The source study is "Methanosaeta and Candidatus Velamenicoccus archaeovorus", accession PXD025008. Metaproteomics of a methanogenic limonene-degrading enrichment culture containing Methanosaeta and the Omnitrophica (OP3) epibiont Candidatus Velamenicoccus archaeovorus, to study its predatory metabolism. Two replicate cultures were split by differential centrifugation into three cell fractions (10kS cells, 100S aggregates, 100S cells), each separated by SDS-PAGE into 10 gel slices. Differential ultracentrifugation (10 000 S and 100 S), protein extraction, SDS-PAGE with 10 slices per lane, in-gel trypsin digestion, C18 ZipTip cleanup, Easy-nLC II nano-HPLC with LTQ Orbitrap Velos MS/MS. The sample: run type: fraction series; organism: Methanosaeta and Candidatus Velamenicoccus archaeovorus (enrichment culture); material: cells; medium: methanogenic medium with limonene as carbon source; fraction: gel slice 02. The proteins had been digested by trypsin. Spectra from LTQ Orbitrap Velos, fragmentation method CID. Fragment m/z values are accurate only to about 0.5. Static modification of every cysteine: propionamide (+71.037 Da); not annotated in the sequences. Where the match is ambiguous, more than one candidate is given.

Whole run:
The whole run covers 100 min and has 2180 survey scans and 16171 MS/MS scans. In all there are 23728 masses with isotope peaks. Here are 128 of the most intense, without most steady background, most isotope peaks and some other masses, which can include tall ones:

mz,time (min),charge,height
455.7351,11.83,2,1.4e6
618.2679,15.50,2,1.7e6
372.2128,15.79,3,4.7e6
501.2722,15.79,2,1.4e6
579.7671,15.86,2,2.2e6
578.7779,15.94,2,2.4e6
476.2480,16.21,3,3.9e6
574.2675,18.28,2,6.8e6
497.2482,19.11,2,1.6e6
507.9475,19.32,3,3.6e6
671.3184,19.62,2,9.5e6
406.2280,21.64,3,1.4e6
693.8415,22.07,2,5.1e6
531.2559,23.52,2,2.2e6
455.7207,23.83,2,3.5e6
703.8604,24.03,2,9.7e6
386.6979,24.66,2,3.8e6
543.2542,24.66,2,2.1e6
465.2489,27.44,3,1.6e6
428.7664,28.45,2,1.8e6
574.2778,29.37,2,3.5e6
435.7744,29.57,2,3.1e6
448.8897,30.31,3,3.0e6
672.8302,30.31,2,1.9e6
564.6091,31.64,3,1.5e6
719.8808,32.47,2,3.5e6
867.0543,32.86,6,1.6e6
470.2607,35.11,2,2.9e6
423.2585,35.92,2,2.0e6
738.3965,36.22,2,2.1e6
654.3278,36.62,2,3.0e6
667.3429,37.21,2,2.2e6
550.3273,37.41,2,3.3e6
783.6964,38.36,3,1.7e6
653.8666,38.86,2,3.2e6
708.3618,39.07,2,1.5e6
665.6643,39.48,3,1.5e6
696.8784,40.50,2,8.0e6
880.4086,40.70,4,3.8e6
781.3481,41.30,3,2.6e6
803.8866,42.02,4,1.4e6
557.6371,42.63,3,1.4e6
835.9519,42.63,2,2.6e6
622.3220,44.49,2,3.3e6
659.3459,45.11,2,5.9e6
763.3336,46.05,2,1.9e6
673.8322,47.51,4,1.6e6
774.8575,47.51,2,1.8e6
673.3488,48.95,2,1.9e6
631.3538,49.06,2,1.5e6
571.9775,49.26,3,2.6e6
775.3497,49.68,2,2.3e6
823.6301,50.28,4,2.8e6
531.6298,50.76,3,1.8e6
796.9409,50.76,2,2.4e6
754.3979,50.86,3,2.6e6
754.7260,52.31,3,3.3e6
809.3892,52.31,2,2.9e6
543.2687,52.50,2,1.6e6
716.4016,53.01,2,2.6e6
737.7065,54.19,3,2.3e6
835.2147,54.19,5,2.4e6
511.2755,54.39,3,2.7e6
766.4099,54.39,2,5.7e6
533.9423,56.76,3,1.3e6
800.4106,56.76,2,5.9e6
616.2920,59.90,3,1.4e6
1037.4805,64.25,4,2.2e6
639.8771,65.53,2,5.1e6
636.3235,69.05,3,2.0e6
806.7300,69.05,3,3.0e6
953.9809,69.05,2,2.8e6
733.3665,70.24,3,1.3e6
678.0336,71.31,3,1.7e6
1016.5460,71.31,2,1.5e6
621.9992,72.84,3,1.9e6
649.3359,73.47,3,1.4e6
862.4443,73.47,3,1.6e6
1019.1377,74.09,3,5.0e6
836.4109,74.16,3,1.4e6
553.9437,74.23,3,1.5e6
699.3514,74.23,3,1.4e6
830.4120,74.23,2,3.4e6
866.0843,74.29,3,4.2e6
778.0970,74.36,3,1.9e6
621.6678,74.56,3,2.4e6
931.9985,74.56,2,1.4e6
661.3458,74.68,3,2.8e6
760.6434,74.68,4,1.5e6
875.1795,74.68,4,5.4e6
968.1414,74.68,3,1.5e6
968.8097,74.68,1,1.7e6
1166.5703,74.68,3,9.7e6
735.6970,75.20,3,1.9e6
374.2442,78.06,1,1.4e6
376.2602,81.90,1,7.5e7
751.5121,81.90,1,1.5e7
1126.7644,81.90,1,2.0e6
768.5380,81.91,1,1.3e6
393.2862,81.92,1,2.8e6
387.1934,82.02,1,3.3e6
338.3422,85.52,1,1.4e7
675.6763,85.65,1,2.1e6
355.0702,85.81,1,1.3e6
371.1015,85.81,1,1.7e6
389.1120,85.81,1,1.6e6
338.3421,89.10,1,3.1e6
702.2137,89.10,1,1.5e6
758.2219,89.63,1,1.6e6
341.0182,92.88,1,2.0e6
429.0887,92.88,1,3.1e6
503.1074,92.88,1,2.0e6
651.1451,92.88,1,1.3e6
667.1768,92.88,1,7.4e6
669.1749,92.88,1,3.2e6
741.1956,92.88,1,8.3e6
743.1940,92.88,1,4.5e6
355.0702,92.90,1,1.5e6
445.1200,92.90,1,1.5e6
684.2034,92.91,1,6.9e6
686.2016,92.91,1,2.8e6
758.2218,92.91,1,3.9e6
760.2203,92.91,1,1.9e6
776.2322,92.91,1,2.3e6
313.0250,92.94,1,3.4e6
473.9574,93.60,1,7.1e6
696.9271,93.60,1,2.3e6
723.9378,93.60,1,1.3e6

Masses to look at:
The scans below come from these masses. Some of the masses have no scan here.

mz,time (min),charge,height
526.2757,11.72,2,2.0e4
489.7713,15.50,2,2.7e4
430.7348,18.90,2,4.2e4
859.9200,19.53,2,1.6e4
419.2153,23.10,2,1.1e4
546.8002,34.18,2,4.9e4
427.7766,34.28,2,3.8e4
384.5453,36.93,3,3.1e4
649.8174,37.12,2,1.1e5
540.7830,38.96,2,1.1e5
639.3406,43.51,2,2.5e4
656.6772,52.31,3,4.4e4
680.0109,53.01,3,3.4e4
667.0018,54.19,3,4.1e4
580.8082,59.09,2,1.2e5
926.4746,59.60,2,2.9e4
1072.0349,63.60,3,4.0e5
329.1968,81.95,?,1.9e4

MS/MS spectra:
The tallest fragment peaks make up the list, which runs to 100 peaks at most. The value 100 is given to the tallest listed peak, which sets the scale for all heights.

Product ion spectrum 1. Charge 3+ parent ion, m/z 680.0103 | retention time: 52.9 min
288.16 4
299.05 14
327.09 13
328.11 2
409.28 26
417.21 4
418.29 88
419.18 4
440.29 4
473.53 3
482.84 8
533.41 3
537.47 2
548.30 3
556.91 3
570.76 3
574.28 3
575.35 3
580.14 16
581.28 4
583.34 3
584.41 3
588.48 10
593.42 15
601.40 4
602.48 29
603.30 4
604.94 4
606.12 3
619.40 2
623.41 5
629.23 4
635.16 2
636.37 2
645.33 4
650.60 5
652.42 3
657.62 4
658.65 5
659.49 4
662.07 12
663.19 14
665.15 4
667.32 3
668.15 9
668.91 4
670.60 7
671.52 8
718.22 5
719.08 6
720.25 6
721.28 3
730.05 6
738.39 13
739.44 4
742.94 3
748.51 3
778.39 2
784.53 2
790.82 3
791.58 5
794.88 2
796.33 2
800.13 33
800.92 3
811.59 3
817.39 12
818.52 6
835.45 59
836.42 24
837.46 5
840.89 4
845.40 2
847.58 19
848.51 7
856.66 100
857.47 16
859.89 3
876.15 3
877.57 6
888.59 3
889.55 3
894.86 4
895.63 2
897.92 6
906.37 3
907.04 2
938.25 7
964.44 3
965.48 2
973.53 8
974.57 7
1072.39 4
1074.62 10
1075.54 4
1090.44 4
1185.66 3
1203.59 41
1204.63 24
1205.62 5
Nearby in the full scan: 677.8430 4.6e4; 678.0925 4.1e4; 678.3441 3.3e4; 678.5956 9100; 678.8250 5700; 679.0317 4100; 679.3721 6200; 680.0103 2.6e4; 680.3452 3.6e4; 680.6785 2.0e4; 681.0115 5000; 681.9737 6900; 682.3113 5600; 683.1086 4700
Interpretation: YYLYKEITEPGTYEIR (99%)
Interpreted peaks:
- 856.66: y14++
- 418.29: y7++
- 835.45: y7
- 1203.59: b9
- 800.13: y13++
- 602.48: b9++
- 1204.63: b9 iso1
- 836.42: y7 iso1
- 847.58: y14-H2O++
- 593.42: b9-H2O++
- 327.09: b2
- 738.39: y6
- 817.39: y7-H2O
- 1074.62: b8
- 973.53: b7
- 288.16: y2
- 1075.54: b8 iso1
- 440.29: b3
- 739.44: y6 iso1
- 417.21: y3
- 964.44: y8

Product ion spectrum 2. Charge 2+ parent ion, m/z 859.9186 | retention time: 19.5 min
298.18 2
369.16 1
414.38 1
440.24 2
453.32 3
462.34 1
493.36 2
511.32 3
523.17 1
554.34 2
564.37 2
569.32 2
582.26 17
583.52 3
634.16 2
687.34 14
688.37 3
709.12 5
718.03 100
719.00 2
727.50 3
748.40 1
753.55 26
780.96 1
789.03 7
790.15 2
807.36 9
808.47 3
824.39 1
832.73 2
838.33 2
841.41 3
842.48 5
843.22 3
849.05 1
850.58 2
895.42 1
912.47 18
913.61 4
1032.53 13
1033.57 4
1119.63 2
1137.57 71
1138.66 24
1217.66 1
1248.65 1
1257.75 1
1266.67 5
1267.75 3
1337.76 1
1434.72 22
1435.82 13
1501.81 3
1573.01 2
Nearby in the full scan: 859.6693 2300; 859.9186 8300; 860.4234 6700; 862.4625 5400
Interpretation: AAAAPAEPQPQPQEDAK (99%)
Interpreted peaks:
- 718.03: y13++
- 1137.57: y10
- 753.55: y14++
- 1138.66: y10 iso1
- 1434.72: y13
- 912.47: y8
- 582.26: b7
- 687.34: y6
- 1435.82: y13 iso1
- 1032.53: b11
- 807.36: b9
- 789.03: y15++
- 1266.67: y11
- 913.61: y8 iso1
- 1033.57: b11 iso1
- 808.47: b9 iso1
- 688.37: y6 iso1
- 1501.81: b15
- 1267.75: y11 iso1
- 453.32: b6
- 569.32: y10++
- 554.34: a7
- 564.37: b7-H2O
- 1248.65: y11-H2O
- 462.34: y4

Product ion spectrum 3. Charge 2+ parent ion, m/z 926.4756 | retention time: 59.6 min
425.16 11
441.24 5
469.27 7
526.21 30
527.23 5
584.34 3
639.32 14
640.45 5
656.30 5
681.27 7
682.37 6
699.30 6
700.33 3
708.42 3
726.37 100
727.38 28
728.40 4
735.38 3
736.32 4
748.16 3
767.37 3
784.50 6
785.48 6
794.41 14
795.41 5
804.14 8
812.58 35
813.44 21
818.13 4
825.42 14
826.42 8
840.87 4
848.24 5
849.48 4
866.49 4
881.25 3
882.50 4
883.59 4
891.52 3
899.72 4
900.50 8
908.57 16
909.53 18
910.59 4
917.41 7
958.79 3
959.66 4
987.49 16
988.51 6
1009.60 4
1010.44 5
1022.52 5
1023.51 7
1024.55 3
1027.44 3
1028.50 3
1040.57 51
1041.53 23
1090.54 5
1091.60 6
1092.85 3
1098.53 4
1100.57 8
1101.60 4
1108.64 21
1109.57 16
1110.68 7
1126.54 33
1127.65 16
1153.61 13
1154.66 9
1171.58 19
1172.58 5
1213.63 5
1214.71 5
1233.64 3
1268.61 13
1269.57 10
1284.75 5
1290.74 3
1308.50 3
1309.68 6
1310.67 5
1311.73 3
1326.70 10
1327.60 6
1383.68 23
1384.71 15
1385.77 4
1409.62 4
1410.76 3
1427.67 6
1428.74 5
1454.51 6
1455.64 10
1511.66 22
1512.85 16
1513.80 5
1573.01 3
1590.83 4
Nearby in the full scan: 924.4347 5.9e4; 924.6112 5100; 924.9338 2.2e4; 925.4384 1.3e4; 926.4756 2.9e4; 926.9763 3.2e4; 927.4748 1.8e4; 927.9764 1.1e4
Interpretation: GGILGADDINTVSLTYSR (99%)
Interpreted peaks:
- 726.37: y6
- 1040.57: y9
- 812.58: b9 or y15++
- 1126.54: b12
- 526.21: y4
- 727.38: y6 iso1
- 1041.53: y9 iso1
- 1383.68: y12
- 1511.66: y14
- 1108.64: b12-H2O
- 909.53: y8-NH3 or b10-NH3
- 1127.65: b12 iso1
- 1512.85: y14 iso1
- 1384.71: y12 iso1
- 639.32: y5
- 825.42: y7
- 794.41: b9-H2O
- 1268.61: y11
- 1153.61: y10
- 425.16: y3
- 1326.70: b14
- 1269.57: y11 iso1
- 1154.66: y10 iso1
- 826.42: y7 iso1
- 681.27: b8-H2O
- 1023.51: y9-NH3
- 469.27: b6
- 1309.68: b14-NH3
- 699.30: b8
- 1427.67: b15
- 1327.60: b14 iso1
- 1022.52: y9-H2O
- 640.45: y5 iso1
- 441.24: a6
- 795.41: b9-H2O iso1
- 527.23: y4 iso1
- 1310.67: b14-NH3 iso1
- 1428.74: b15 iso1
- 1010.44: b11-NH3
- 1213.63: b13
- 1214.71: b13 iso1
- 1590.83: b16
- 1409.62: b15-H2O
- 1098.53: a12
- 1024.55: y9-NH3 iso1
- 700.33: b8 iso1
- 1027.44: b11
- 584.34: b7
- 708.42: y6-H2O

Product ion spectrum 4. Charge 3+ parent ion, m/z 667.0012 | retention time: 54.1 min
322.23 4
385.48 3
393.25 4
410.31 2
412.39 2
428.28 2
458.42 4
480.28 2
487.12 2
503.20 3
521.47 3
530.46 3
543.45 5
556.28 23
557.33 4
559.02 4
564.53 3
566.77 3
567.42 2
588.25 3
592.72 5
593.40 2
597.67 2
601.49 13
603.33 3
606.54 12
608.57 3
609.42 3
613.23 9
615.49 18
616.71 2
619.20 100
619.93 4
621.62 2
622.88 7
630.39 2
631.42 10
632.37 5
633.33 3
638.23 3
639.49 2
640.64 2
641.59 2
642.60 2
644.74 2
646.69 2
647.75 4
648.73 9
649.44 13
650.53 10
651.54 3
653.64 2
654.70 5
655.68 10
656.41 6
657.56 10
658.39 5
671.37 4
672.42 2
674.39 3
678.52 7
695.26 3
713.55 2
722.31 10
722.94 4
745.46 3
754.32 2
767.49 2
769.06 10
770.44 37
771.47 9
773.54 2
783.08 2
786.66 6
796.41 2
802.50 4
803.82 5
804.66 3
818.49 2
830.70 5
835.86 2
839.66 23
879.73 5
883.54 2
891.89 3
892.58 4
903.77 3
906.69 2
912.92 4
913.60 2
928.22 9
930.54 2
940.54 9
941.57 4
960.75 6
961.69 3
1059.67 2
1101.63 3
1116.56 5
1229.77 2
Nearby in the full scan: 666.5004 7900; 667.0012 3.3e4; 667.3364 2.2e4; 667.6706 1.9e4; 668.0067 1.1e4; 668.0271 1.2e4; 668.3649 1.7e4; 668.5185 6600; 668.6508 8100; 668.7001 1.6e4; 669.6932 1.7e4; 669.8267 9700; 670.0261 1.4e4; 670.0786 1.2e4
Interpretation: GSPSVKPNYEGIVDYAFR (99%)
Interpreted peaks:
- 619.20: y16+++
- 770.44: y6
- 839.66: b16++
- 556.28: y4 or b6
- 615.49: b12++
- 606.54: b12-H2O++
- 722.31: y12++ or b14++
- 928.22: y16++
- 771.47: y6 iso1
- 940.54: y8
- 1116.56: b11
- 671.37: y5
- 941.57: y8 iso1
- 322.23: y2
- 393.25: y3
- 428.28: b5
- 883.54: y7
- 930.54: b9
- 672.42: y5 iso1
- 1229.77: b12

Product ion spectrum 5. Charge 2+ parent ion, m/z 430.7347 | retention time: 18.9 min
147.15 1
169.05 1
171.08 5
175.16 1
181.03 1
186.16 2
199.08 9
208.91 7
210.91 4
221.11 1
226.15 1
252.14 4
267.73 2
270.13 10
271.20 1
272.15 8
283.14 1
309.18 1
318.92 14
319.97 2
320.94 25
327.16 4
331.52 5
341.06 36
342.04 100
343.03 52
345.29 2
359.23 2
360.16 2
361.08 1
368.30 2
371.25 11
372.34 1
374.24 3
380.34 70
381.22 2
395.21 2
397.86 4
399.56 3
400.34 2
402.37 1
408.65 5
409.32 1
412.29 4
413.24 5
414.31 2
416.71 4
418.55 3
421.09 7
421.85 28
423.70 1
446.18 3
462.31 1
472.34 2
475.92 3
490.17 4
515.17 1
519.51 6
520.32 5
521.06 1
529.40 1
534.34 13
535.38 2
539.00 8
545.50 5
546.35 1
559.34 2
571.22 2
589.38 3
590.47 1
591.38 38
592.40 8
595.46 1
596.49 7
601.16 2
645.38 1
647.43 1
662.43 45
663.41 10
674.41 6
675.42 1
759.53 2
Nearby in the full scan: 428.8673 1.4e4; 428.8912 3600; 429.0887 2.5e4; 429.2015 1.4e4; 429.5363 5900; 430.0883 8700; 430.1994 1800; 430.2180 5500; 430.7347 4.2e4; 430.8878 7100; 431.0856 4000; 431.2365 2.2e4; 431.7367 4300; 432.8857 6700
Interpretation: TPAGYVPR (99%)
Interpreted peaks:
- 380.34: y7++
- 662.43: y6
- 591.38: y5
- 421.85: precursor-H2O++
- 534.34: y4
- 371.25: y3
- 663.41: y6 iso1
- 270.13: b3
- 199.08: b2
- 272.15: y2
- 592.40: y5 iso1
- 171.08: a2
- 490.17: b5
- 327.16: b4
- 252.14: b3-H2O
- 589.38: b6
- 535.38: y4 iso1
- 372.34: y3 iso1
- 590.47: b6 iso1

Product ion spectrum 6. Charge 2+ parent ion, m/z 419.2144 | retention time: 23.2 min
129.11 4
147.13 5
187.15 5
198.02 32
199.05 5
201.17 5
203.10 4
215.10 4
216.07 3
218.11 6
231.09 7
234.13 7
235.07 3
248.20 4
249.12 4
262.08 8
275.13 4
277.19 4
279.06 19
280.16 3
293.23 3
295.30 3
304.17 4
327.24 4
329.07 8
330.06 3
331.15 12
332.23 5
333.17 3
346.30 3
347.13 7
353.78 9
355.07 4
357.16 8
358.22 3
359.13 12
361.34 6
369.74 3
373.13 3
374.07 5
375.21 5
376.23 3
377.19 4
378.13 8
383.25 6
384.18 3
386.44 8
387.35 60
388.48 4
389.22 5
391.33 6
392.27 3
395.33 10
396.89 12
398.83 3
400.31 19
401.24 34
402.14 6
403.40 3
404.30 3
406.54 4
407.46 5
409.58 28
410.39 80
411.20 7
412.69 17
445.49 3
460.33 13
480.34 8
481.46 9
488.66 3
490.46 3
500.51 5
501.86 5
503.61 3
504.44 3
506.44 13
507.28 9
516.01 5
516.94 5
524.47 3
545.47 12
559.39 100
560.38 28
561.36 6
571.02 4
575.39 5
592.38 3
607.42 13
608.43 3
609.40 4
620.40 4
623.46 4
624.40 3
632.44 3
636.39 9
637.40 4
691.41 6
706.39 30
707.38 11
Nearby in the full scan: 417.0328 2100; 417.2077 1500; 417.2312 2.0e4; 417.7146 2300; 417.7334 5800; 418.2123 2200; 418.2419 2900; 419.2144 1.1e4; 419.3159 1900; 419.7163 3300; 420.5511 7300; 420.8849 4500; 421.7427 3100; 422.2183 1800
Interpretation: MM(ox)VEIAK (98%)
Interpreted peaks:
- 559.39: y5
- 410.39: precursor-H2O++
- 706.39: y6
- 560.38: y5 iso1
- 279.06: b2
- 460.33: y4
- 331.15: y3
- 707.38: y6 iso1
- 353.78: y6++
- 378.13: b3
- 218.11: y2
- 691.41: b6
- 147.13: y1
- 201.17: y2-NH3
- 620.40: b5
- 129.11: y1-H2O

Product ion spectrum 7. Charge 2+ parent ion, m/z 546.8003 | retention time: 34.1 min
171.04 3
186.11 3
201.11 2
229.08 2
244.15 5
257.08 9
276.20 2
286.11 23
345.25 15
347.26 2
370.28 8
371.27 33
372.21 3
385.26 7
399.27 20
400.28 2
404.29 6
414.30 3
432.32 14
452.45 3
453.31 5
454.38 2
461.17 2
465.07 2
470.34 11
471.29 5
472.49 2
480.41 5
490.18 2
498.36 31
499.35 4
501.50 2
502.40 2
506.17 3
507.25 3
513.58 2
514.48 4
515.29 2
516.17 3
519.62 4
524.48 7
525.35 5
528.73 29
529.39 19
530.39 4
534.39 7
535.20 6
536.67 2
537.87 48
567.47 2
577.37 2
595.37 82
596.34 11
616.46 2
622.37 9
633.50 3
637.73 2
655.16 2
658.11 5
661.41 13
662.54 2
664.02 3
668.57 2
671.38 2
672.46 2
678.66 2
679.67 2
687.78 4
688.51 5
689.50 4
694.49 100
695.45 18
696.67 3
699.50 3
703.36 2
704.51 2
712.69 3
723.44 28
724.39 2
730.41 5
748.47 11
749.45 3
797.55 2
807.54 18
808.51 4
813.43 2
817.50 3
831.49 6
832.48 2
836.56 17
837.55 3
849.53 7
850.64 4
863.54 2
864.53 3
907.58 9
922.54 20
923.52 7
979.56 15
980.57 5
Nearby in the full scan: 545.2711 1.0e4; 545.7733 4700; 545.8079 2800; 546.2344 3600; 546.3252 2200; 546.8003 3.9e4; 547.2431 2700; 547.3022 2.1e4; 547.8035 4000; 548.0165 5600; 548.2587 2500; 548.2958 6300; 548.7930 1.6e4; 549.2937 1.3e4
Interpretation: LGDIVYSTPK (99%)
Interpreted peaks:
- 694.49: y6
- 595.37: y5
- 537.87: precursor-H2O++
- 371.27: a4
- 498.36: b5
- 286.11: b3
- 399.27: b4
- 922.54: y8
- 695.45: y6 iso1
- 807.54: y7
- 345.25: y3
- 979.56: y9
- 432.32: y4
- 661.41: b6
- 470.34: a5
- 748.47: b7
- 596.34: y5 iso1
- 849.53: b8
- 923.52: y8 iso1
- 831.49: b8-H2O
- 244.15: y2
- 480.41: b5-H2O
- 730.41: b7-H2O
- 980.57: y9 iso1
- 808.51: y7 iso1
- 850.64: b8 iso1
- 499.35: b5 iso1
- 414.30: y4-H2O
- 749.45: b7 iso1
- 832.48: b8-H2O iso1
- 662.54: b6 iso1
- 400.28: b4 iso1
- 577.37: y5-H2O

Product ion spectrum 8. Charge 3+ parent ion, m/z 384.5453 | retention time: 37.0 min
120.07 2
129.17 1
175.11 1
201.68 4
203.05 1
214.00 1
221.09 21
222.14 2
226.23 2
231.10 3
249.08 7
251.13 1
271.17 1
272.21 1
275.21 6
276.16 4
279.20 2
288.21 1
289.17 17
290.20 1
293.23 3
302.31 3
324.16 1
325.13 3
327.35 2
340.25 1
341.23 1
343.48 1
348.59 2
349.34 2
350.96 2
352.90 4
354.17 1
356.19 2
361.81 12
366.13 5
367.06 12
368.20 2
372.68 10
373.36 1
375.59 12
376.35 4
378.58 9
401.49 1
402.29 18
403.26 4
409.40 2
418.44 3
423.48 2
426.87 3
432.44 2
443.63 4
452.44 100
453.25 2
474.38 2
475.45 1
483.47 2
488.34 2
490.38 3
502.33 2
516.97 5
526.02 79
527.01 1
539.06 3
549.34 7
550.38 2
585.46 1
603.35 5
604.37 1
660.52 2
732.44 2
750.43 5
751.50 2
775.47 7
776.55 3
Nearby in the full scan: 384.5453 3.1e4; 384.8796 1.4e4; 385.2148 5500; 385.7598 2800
Interpretation: TFKPEFLNR (99%)
Interpreted peaks:
- 452.44: y7++
- 526.02: y8++
- 221.09: a2
- 402.29: y3
- 289.17: y2
- 367.06: b6-H2O++ or b6-NH3++
- 375.59: b6++
- 378.58: precursor-H2O+++
- 549.34: y4
- 249.08: b2
- 775.47: y6
- 275.21: y4++
- 750.43: b6
- 603.35: b5
- 201.68: y3++
- 403.26: y3 iso1
- 776.55: y6 iso1
- 231.10: b2-H2O
- 432.44: b7++
- 550.38: y4 iso1
- 751.50: b6 iso1
- 604.37: b5 iso1

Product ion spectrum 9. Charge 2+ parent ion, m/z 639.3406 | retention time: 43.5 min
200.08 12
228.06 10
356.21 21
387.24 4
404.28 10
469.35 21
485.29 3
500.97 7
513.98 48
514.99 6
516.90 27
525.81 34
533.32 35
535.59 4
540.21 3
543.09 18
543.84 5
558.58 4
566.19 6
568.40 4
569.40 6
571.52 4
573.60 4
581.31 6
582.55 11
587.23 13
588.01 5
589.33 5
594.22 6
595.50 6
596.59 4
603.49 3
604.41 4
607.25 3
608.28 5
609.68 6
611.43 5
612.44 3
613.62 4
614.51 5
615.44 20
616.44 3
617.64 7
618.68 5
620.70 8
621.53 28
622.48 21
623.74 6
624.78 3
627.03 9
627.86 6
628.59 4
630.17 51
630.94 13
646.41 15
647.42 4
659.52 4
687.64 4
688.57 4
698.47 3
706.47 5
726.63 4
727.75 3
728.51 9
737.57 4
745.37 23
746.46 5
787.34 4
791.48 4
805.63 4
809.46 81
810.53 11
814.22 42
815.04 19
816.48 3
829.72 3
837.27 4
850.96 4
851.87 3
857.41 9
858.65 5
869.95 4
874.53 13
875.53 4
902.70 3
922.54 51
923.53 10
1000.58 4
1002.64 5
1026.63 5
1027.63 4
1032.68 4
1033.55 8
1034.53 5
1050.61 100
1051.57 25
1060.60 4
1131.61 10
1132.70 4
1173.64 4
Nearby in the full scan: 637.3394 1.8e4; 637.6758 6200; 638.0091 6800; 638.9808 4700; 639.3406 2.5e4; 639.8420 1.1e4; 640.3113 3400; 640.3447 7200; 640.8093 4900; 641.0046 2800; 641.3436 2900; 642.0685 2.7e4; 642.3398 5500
Interpretation: NIQLYLEQEK (99%)
Interpreted peaks:
- 1050.61: y8
- 809.46: y6
- 922.54: y7
- 630.17: precursor-H2O++
- 533.32: y4
- 525.81: y8++
- 516.90: y8-H2O++
- 1051.57: y8 iso1
- 745.37: b6
- 469.35: b4
- 356.21: b3
- 615.44: b5-NH3
- 646.41: y5
- 874.53: b7
- 200.08: a2
- 810.53: y6 iso1
- 582.55: y9++
- 228.06: b2
- 1131.61: b9
- 923.53: y7 iso1
- 404.28: y3
- 728.51: b6-NH3
- 857.41: b7-NH3
- 1033.55: y8-NH3
- 1034.53: y8-NH3 iso1
- 1002.64: b8
- 746.46: b6 iso1
- 647.42: y5 iso1
- 791.48: y6-H2O
- 387.24: y3-NH3
- 604.41: a5
- 875.53: b7 iso1
- 1032.68: y8-H2O
- 1132.70: b9 iso1
- 616.44: b5-NH3 iso1

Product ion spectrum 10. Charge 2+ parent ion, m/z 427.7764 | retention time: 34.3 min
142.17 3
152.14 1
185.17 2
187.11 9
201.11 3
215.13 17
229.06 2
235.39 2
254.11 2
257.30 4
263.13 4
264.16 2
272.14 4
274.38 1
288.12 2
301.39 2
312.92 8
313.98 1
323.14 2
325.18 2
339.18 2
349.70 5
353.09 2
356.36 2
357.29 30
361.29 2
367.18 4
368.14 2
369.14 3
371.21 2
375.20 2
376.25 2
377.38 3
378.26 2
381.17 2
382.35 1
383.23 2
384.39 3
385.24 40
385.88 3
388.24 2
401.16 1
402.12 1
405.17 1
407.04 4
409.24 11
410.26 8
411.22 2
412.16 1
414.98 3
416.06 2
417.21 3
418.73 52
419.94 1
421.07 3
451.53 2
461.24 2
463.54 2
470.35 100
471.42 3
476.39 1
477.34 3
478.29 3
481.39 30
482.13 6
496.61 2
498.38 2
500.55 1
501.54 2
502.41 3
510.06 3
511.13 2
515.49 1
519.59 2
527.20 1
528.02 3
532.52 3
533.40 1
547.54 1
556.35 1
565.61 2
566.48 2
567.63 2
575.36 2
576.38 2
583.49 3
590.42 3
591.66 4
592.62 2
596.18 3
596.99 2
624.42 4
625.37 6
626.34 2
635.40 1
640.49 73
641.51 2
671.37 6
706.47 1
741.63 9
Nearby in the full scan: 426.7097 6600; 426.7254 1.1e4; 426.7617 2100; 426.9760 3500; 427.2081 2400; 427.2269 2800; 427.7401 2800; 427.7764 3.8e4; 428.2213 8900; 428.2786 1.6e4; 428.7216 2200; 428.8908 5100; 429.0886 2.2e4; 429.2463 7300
Interpretation: ITGIPVVR (98%)
Interpreted peaks:
- 470.35: y4
- 640.49: y6
- 418.73: precursor-H2O++
- 385.24: b4
- 357.29: a4
- 215.13: b2
- 187.11: a2
- 741.63: y7
- 367.18: b4-H2O
- 272.14: b3
- 471.42: y4 iso1
- 641.51: y6 iso1
- 254.11: b3-H2O

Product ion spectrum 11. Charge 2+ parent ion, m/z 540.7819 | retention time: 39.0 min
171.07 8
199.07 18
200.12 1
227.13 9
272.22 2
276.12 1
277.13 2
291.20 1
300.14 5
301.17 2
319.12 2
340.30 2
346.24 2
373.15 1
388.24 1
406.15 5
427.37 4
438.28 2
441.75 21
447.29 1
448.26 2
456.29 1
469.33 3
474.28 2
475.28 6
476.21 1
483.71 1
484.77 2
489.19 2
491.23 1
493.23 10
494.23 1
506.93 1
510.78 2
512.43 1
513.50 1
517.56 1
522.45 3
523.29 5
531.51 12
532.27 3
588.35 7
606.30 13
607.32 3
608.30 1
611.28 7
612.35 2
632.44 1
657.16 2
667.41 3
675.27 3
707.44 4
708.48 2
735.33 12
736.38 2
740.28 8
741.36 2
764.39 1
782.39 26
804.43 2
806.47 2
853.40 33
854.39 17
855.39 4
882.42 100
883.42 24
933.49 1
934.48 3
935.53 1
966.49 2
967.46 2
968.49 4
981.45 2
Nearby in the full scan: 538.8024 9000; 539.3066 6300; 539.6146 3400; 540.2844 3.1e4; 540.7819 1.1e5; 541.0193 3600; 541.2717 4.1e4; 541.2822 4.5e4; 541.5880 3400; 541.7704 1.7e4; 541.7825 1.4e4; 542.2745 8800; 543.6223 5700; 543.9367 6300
Interpretation: VVFELSSGDK (99%)
Interpreted peaks:
- 882.42: y8
- 883.42: y8 iso1
- 441.75: y8++
- 199.07: b2
- 606.30: y6
- 531.51: precursor-H2O++
- 735.33: y7
- 493.23: y5
- 171.07: a2
- 406.15: y4
- 675.27: b6
- 607.32: y6 iso1
- 934.48: b9
- 736.38: y7 iso1
- 981.45: y9
- 346.24: b3
- 494.23: y5 iso1
- 935.53: b9 iso1

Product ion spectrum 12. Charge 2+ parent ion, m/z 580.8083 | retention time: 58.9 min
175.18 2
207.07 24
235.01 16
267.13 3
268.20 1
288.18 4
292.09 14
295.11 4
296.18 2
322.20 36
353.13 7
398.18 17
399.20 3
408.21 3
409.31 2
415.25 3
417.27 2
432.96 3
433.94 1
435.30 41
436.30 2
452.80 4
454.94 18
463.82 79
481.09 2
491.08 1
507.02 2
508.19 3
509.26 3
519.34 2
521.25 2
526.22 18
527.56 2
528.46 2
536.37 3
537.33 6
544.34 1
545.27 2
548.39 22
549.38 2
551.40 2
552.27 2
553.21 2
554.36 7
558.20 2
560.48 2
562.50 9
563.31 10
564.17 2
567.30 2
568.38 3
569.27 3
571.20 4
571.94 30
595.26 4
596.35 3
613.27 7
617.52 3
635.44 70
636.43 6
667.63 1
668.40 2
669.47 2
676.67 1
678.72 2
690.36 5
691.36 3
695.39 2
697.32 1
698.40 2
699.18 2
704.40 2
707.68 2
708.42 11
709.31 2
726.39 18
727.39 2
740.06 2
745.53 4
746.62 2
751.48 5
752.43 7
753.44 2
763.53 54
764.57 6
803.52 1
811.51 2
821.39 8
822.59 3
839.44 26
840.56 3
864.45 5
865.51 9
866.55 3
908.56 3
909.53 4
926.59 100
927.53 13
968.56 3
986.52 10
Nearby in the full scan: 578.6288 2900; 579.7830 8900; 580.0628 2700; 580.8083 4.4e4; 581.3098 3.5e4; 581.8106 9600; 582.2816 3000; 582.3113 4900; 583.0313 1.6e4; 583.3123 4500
Interpretation: SFYQSLIFR (99%)
Interpreted peaks:
- 926.59: y7
- 463.82: y7++
- 635.44: y5
- 763.53: y6
- 435.30: y3
- 322.20: y2
- 571.94: precursor-H2O++
- 839.44: b7
- 207.07: a2
- 548.39: y4
- 726.39: b6
- 526.22: b4
- 454.94: y7-H2O++
- 398.18: b3
- 235.01: b2
- 927.53: y7 iso1
- 708.42: b6-H2O
- 986.52: b8
- 821.39: b7-H2O
- 613.27: b5
- 537.33: y8++
- 636.43: y5 iso1
- 764.57: y6 iso1
- 909.53: y7-NH3
- 595.26: b5-H2O
- 745.53: y6-H2O
- 908.56: y7-H2O
- 840.56: b7 iso1
- 822.59: b7-H2O iso1
- 968.56: b8-H2O
- 508.19: b4-H2O
- 399.20: b3 iso1
- 549.38: y4 iso1
- 175.18: y1
- 727.39: b6 iso1
- 417.27: y3-H2O
- 436.30: y3 iso1
- 746.62: y6-H2O iso1

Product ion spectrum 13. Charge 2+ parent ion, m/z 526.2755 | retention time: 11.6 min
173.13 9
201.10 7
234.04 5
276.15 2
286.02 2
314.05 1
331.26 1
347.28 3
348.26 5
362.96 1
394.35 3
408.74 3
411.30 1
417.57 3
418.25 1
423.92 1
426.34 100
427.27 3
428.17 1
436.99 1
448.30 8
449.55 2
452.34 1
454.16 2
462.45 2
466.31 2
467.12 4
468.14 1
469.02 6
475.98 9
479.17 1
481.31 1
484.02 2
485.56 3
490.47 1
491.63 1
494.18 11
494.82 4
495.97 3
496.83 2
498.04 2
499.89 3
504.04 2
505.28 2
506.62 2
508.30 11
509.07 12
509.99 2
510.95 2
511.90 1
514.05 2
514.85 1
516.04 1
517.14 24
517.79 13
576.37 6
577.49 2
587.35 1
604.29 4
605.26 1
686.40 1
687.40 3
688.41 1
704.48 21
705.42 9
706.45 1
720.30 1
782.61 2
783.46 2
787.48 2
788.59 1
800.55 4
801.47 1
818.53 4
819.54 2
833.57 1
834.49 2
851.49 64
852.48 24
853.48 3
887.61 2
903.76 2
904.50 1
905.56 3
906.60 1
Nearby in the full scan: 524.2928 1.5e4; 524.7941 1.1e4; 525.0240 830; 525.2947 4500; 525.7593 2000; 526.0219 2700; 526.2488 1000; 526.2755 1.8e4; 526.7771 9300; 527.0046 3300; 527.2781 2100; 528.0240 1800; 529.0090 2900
Interpretation: TVM(ox)QQTLSK (99%)
Interpreted peaks:
- 426.34: y7++
- 851.49: y7
- 517.14: precursor-H2O++
- 852.48: y7 iso1
- 704.48: y6
- 173.13: a2
- 475.98: y8++
- 448.30: y4
- 201.10: b2
- 348.26: b3
- 234.04: y2
- 818.53: b7
- 800.55: b7-H2O
- 604.29: b5
- 347.28: y3
- 905.56: b8
- 887.61: b8-H2O
- 819.54: b7 iso1
- 605.26: b5 iso1
- 906.60: b8 iso1

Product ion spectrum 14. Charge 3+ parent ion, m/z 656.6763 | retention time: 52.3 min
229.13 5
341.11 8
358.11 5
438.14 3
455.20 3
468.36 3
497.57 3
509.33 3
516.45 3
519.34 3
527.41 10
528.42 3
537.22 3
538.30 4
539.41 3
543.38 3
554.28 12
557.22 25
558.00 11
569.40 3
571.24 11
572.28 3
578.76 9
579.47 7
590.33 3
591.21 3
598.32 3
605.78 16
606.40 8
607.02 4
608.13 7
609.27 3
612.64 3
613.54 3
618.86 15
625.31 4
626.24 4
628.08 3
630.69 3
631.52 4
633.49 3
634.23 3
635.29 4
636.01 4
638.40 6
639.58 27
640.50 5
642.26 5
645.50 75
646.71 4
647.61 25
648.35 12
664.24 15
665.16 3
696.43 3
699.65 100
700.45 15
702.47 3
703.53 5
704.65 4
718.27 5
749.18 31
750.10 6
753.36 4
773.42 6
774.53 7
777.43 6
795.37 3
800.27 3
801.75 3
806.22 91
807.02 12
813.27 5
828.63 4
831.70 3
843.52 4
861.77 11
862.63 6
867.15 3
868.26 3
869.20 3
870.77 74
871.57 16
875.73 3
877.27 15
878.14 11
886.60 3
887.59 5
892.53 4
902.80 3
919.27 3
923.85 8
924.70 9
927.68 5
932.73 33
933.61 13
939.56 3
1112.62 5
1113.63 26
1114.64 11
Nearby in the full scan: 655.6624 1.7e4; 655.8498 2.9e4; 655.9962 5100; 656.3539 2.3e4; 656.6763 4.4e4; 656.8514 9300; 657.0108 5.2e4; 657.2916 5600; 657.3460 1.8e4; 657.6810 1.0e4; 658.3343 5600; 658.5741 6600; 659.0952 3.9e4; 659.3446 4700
Interpretation: NNENVAGLYSELHPAVLK (99%)
Interpreted peaks:
- 699.65: y13++
- 806.22: y15++
- 870.77: y16++
- 749.18: y14++
- 664.24: y6 or y12++
- 618.86: y17+++
- 554.28: b5-NH3
- 571.24: b5
- 527.41: y5
- 578.76: y10++
- 777.43: y7
- 358.11: b3
- 229.13: b2
- 642.26: b6
- 572.28: b5 iso1
- 528.42: y5 iso1

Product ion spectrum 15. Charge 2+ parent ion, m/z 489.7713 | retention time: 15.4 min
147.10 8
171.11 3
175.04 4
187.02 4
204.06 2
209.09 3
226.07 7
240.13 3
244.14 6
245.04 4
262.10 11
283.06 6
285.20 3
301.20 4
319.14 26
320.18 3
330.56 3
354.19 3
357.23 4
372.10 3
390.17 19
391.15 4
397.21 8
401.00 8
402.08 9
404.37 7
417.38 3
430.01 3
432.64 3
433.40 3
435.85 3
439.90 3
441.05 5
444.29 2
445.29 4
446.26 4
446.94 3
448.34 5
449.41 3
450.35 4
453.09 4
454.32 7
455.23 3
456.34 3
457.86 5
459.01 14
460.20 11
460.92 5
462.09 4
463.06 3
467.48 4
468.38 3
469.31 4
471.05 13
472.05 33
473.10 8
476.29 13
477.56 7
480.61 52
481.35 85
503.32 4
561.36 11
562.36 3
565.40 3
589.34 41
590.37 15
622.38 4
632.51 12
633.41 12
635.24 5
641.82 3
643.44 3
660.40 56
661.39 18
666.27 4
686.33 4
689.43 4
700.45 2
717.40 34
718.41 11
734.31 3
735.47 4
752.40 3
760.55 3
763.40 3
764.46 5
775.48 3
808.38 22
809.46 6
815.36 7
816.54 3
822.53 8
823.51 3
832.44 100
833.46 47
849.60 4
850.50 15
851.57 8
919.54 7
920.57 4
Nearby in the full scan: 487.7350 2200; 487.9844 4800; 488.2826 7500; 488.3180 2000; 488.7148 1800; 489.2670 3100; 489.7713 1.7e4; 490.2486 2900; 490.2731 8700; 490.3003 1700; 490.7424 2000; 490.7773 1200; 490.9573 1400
Interpretation: RGVYLAGDK (99%)
Interpreted peaks:
- 832.44: b8
- 660.40: b6
- 480.61: precursor-H2O++
- 833.46: b8 iso1
- 589.34: b5
- 717.40: b7
- 319.14: y3
- 390.17: y4
- 661.39: b6 iso1
- 590.37: b5 iso1
- 476.29: b4
- 718.41: b7 iso1
- 262.10: y2
- 561.36: a5
- 822.53: y8
- 147.10: y1
- 815.36: b8-NH3
- 244.14: y2-H2O
- 391.15: y4 iso1
- 666.27: y6
- 503.32: y5
- 816.54: b8-NH3 iso1
- 643.44: b6-NH3
- 285.20: a3
- 823.51: y8 iso1
- 700.45: b7-NH3

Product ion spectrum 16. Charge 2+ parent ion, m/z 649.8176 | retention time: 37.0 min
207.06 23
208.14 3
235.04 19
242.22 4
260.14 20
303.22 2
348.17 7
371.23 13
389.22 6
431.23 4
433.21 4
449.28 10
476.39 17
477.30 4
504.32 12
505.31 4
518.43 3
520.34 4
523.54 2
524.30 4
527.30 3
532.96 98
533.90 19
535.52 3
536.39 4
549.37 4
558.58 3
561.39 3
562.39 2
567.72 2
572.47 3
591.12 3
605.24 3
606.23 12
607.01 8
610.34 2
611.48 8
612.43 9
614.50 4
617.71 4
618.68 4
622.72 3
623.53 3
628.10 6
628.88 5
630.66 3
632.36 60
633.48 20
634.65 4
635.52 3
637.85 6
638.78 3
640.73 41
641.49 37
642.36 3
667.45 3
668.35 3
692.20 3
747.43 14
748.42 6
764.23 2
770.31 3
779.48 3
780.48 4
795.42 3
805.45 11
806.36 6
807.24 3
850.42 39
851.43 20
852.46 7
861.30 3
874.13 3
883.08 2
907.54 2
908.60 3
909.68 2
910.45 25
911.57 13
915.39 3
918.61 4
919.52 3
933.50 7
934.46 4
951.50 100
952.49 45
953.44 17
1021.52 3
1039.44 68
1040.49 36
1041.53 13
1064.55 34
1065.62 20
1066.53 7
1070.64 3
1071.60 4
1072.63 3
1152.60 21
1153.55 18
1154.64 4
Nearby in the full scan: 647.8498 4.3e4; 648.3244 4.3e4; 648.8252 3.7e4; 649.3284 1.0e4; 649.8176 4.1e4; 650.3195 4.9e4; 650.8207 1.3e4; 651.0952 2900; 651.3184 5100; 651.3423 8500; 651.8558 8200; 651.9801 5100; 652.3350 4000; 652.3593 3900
Interpretation: none found

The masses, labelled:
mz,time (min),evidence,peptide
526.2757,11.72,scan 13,TVM(ox)QQTLSK
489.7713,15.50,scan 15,RGVYLAGDK
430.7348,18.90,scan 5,TPAGYVPR
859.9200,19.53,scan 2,AAAAPAEPQPQPQEDAK
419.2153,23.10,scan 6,MM(ox)VEIAK
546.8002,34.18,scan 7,LGDIVYSTPK
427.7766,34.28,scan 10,ITGIPVVR
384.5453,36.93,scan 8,TFKPEFLNR
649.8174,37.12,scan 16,unknown
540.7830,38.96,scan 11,VVFELSSGDK
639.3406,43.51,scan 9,NIQLYLEQEK
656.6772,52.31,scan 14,NNENVAGLYSELHPAVLK
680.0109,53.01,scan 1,YYLYKEITEPGTYEIR
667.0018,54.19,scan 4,GSPSVKPNYEGIVDYAFR
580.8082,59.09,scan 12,SFYQSLIFR
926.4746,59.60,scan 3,GGILGADDINTVSLTYSR
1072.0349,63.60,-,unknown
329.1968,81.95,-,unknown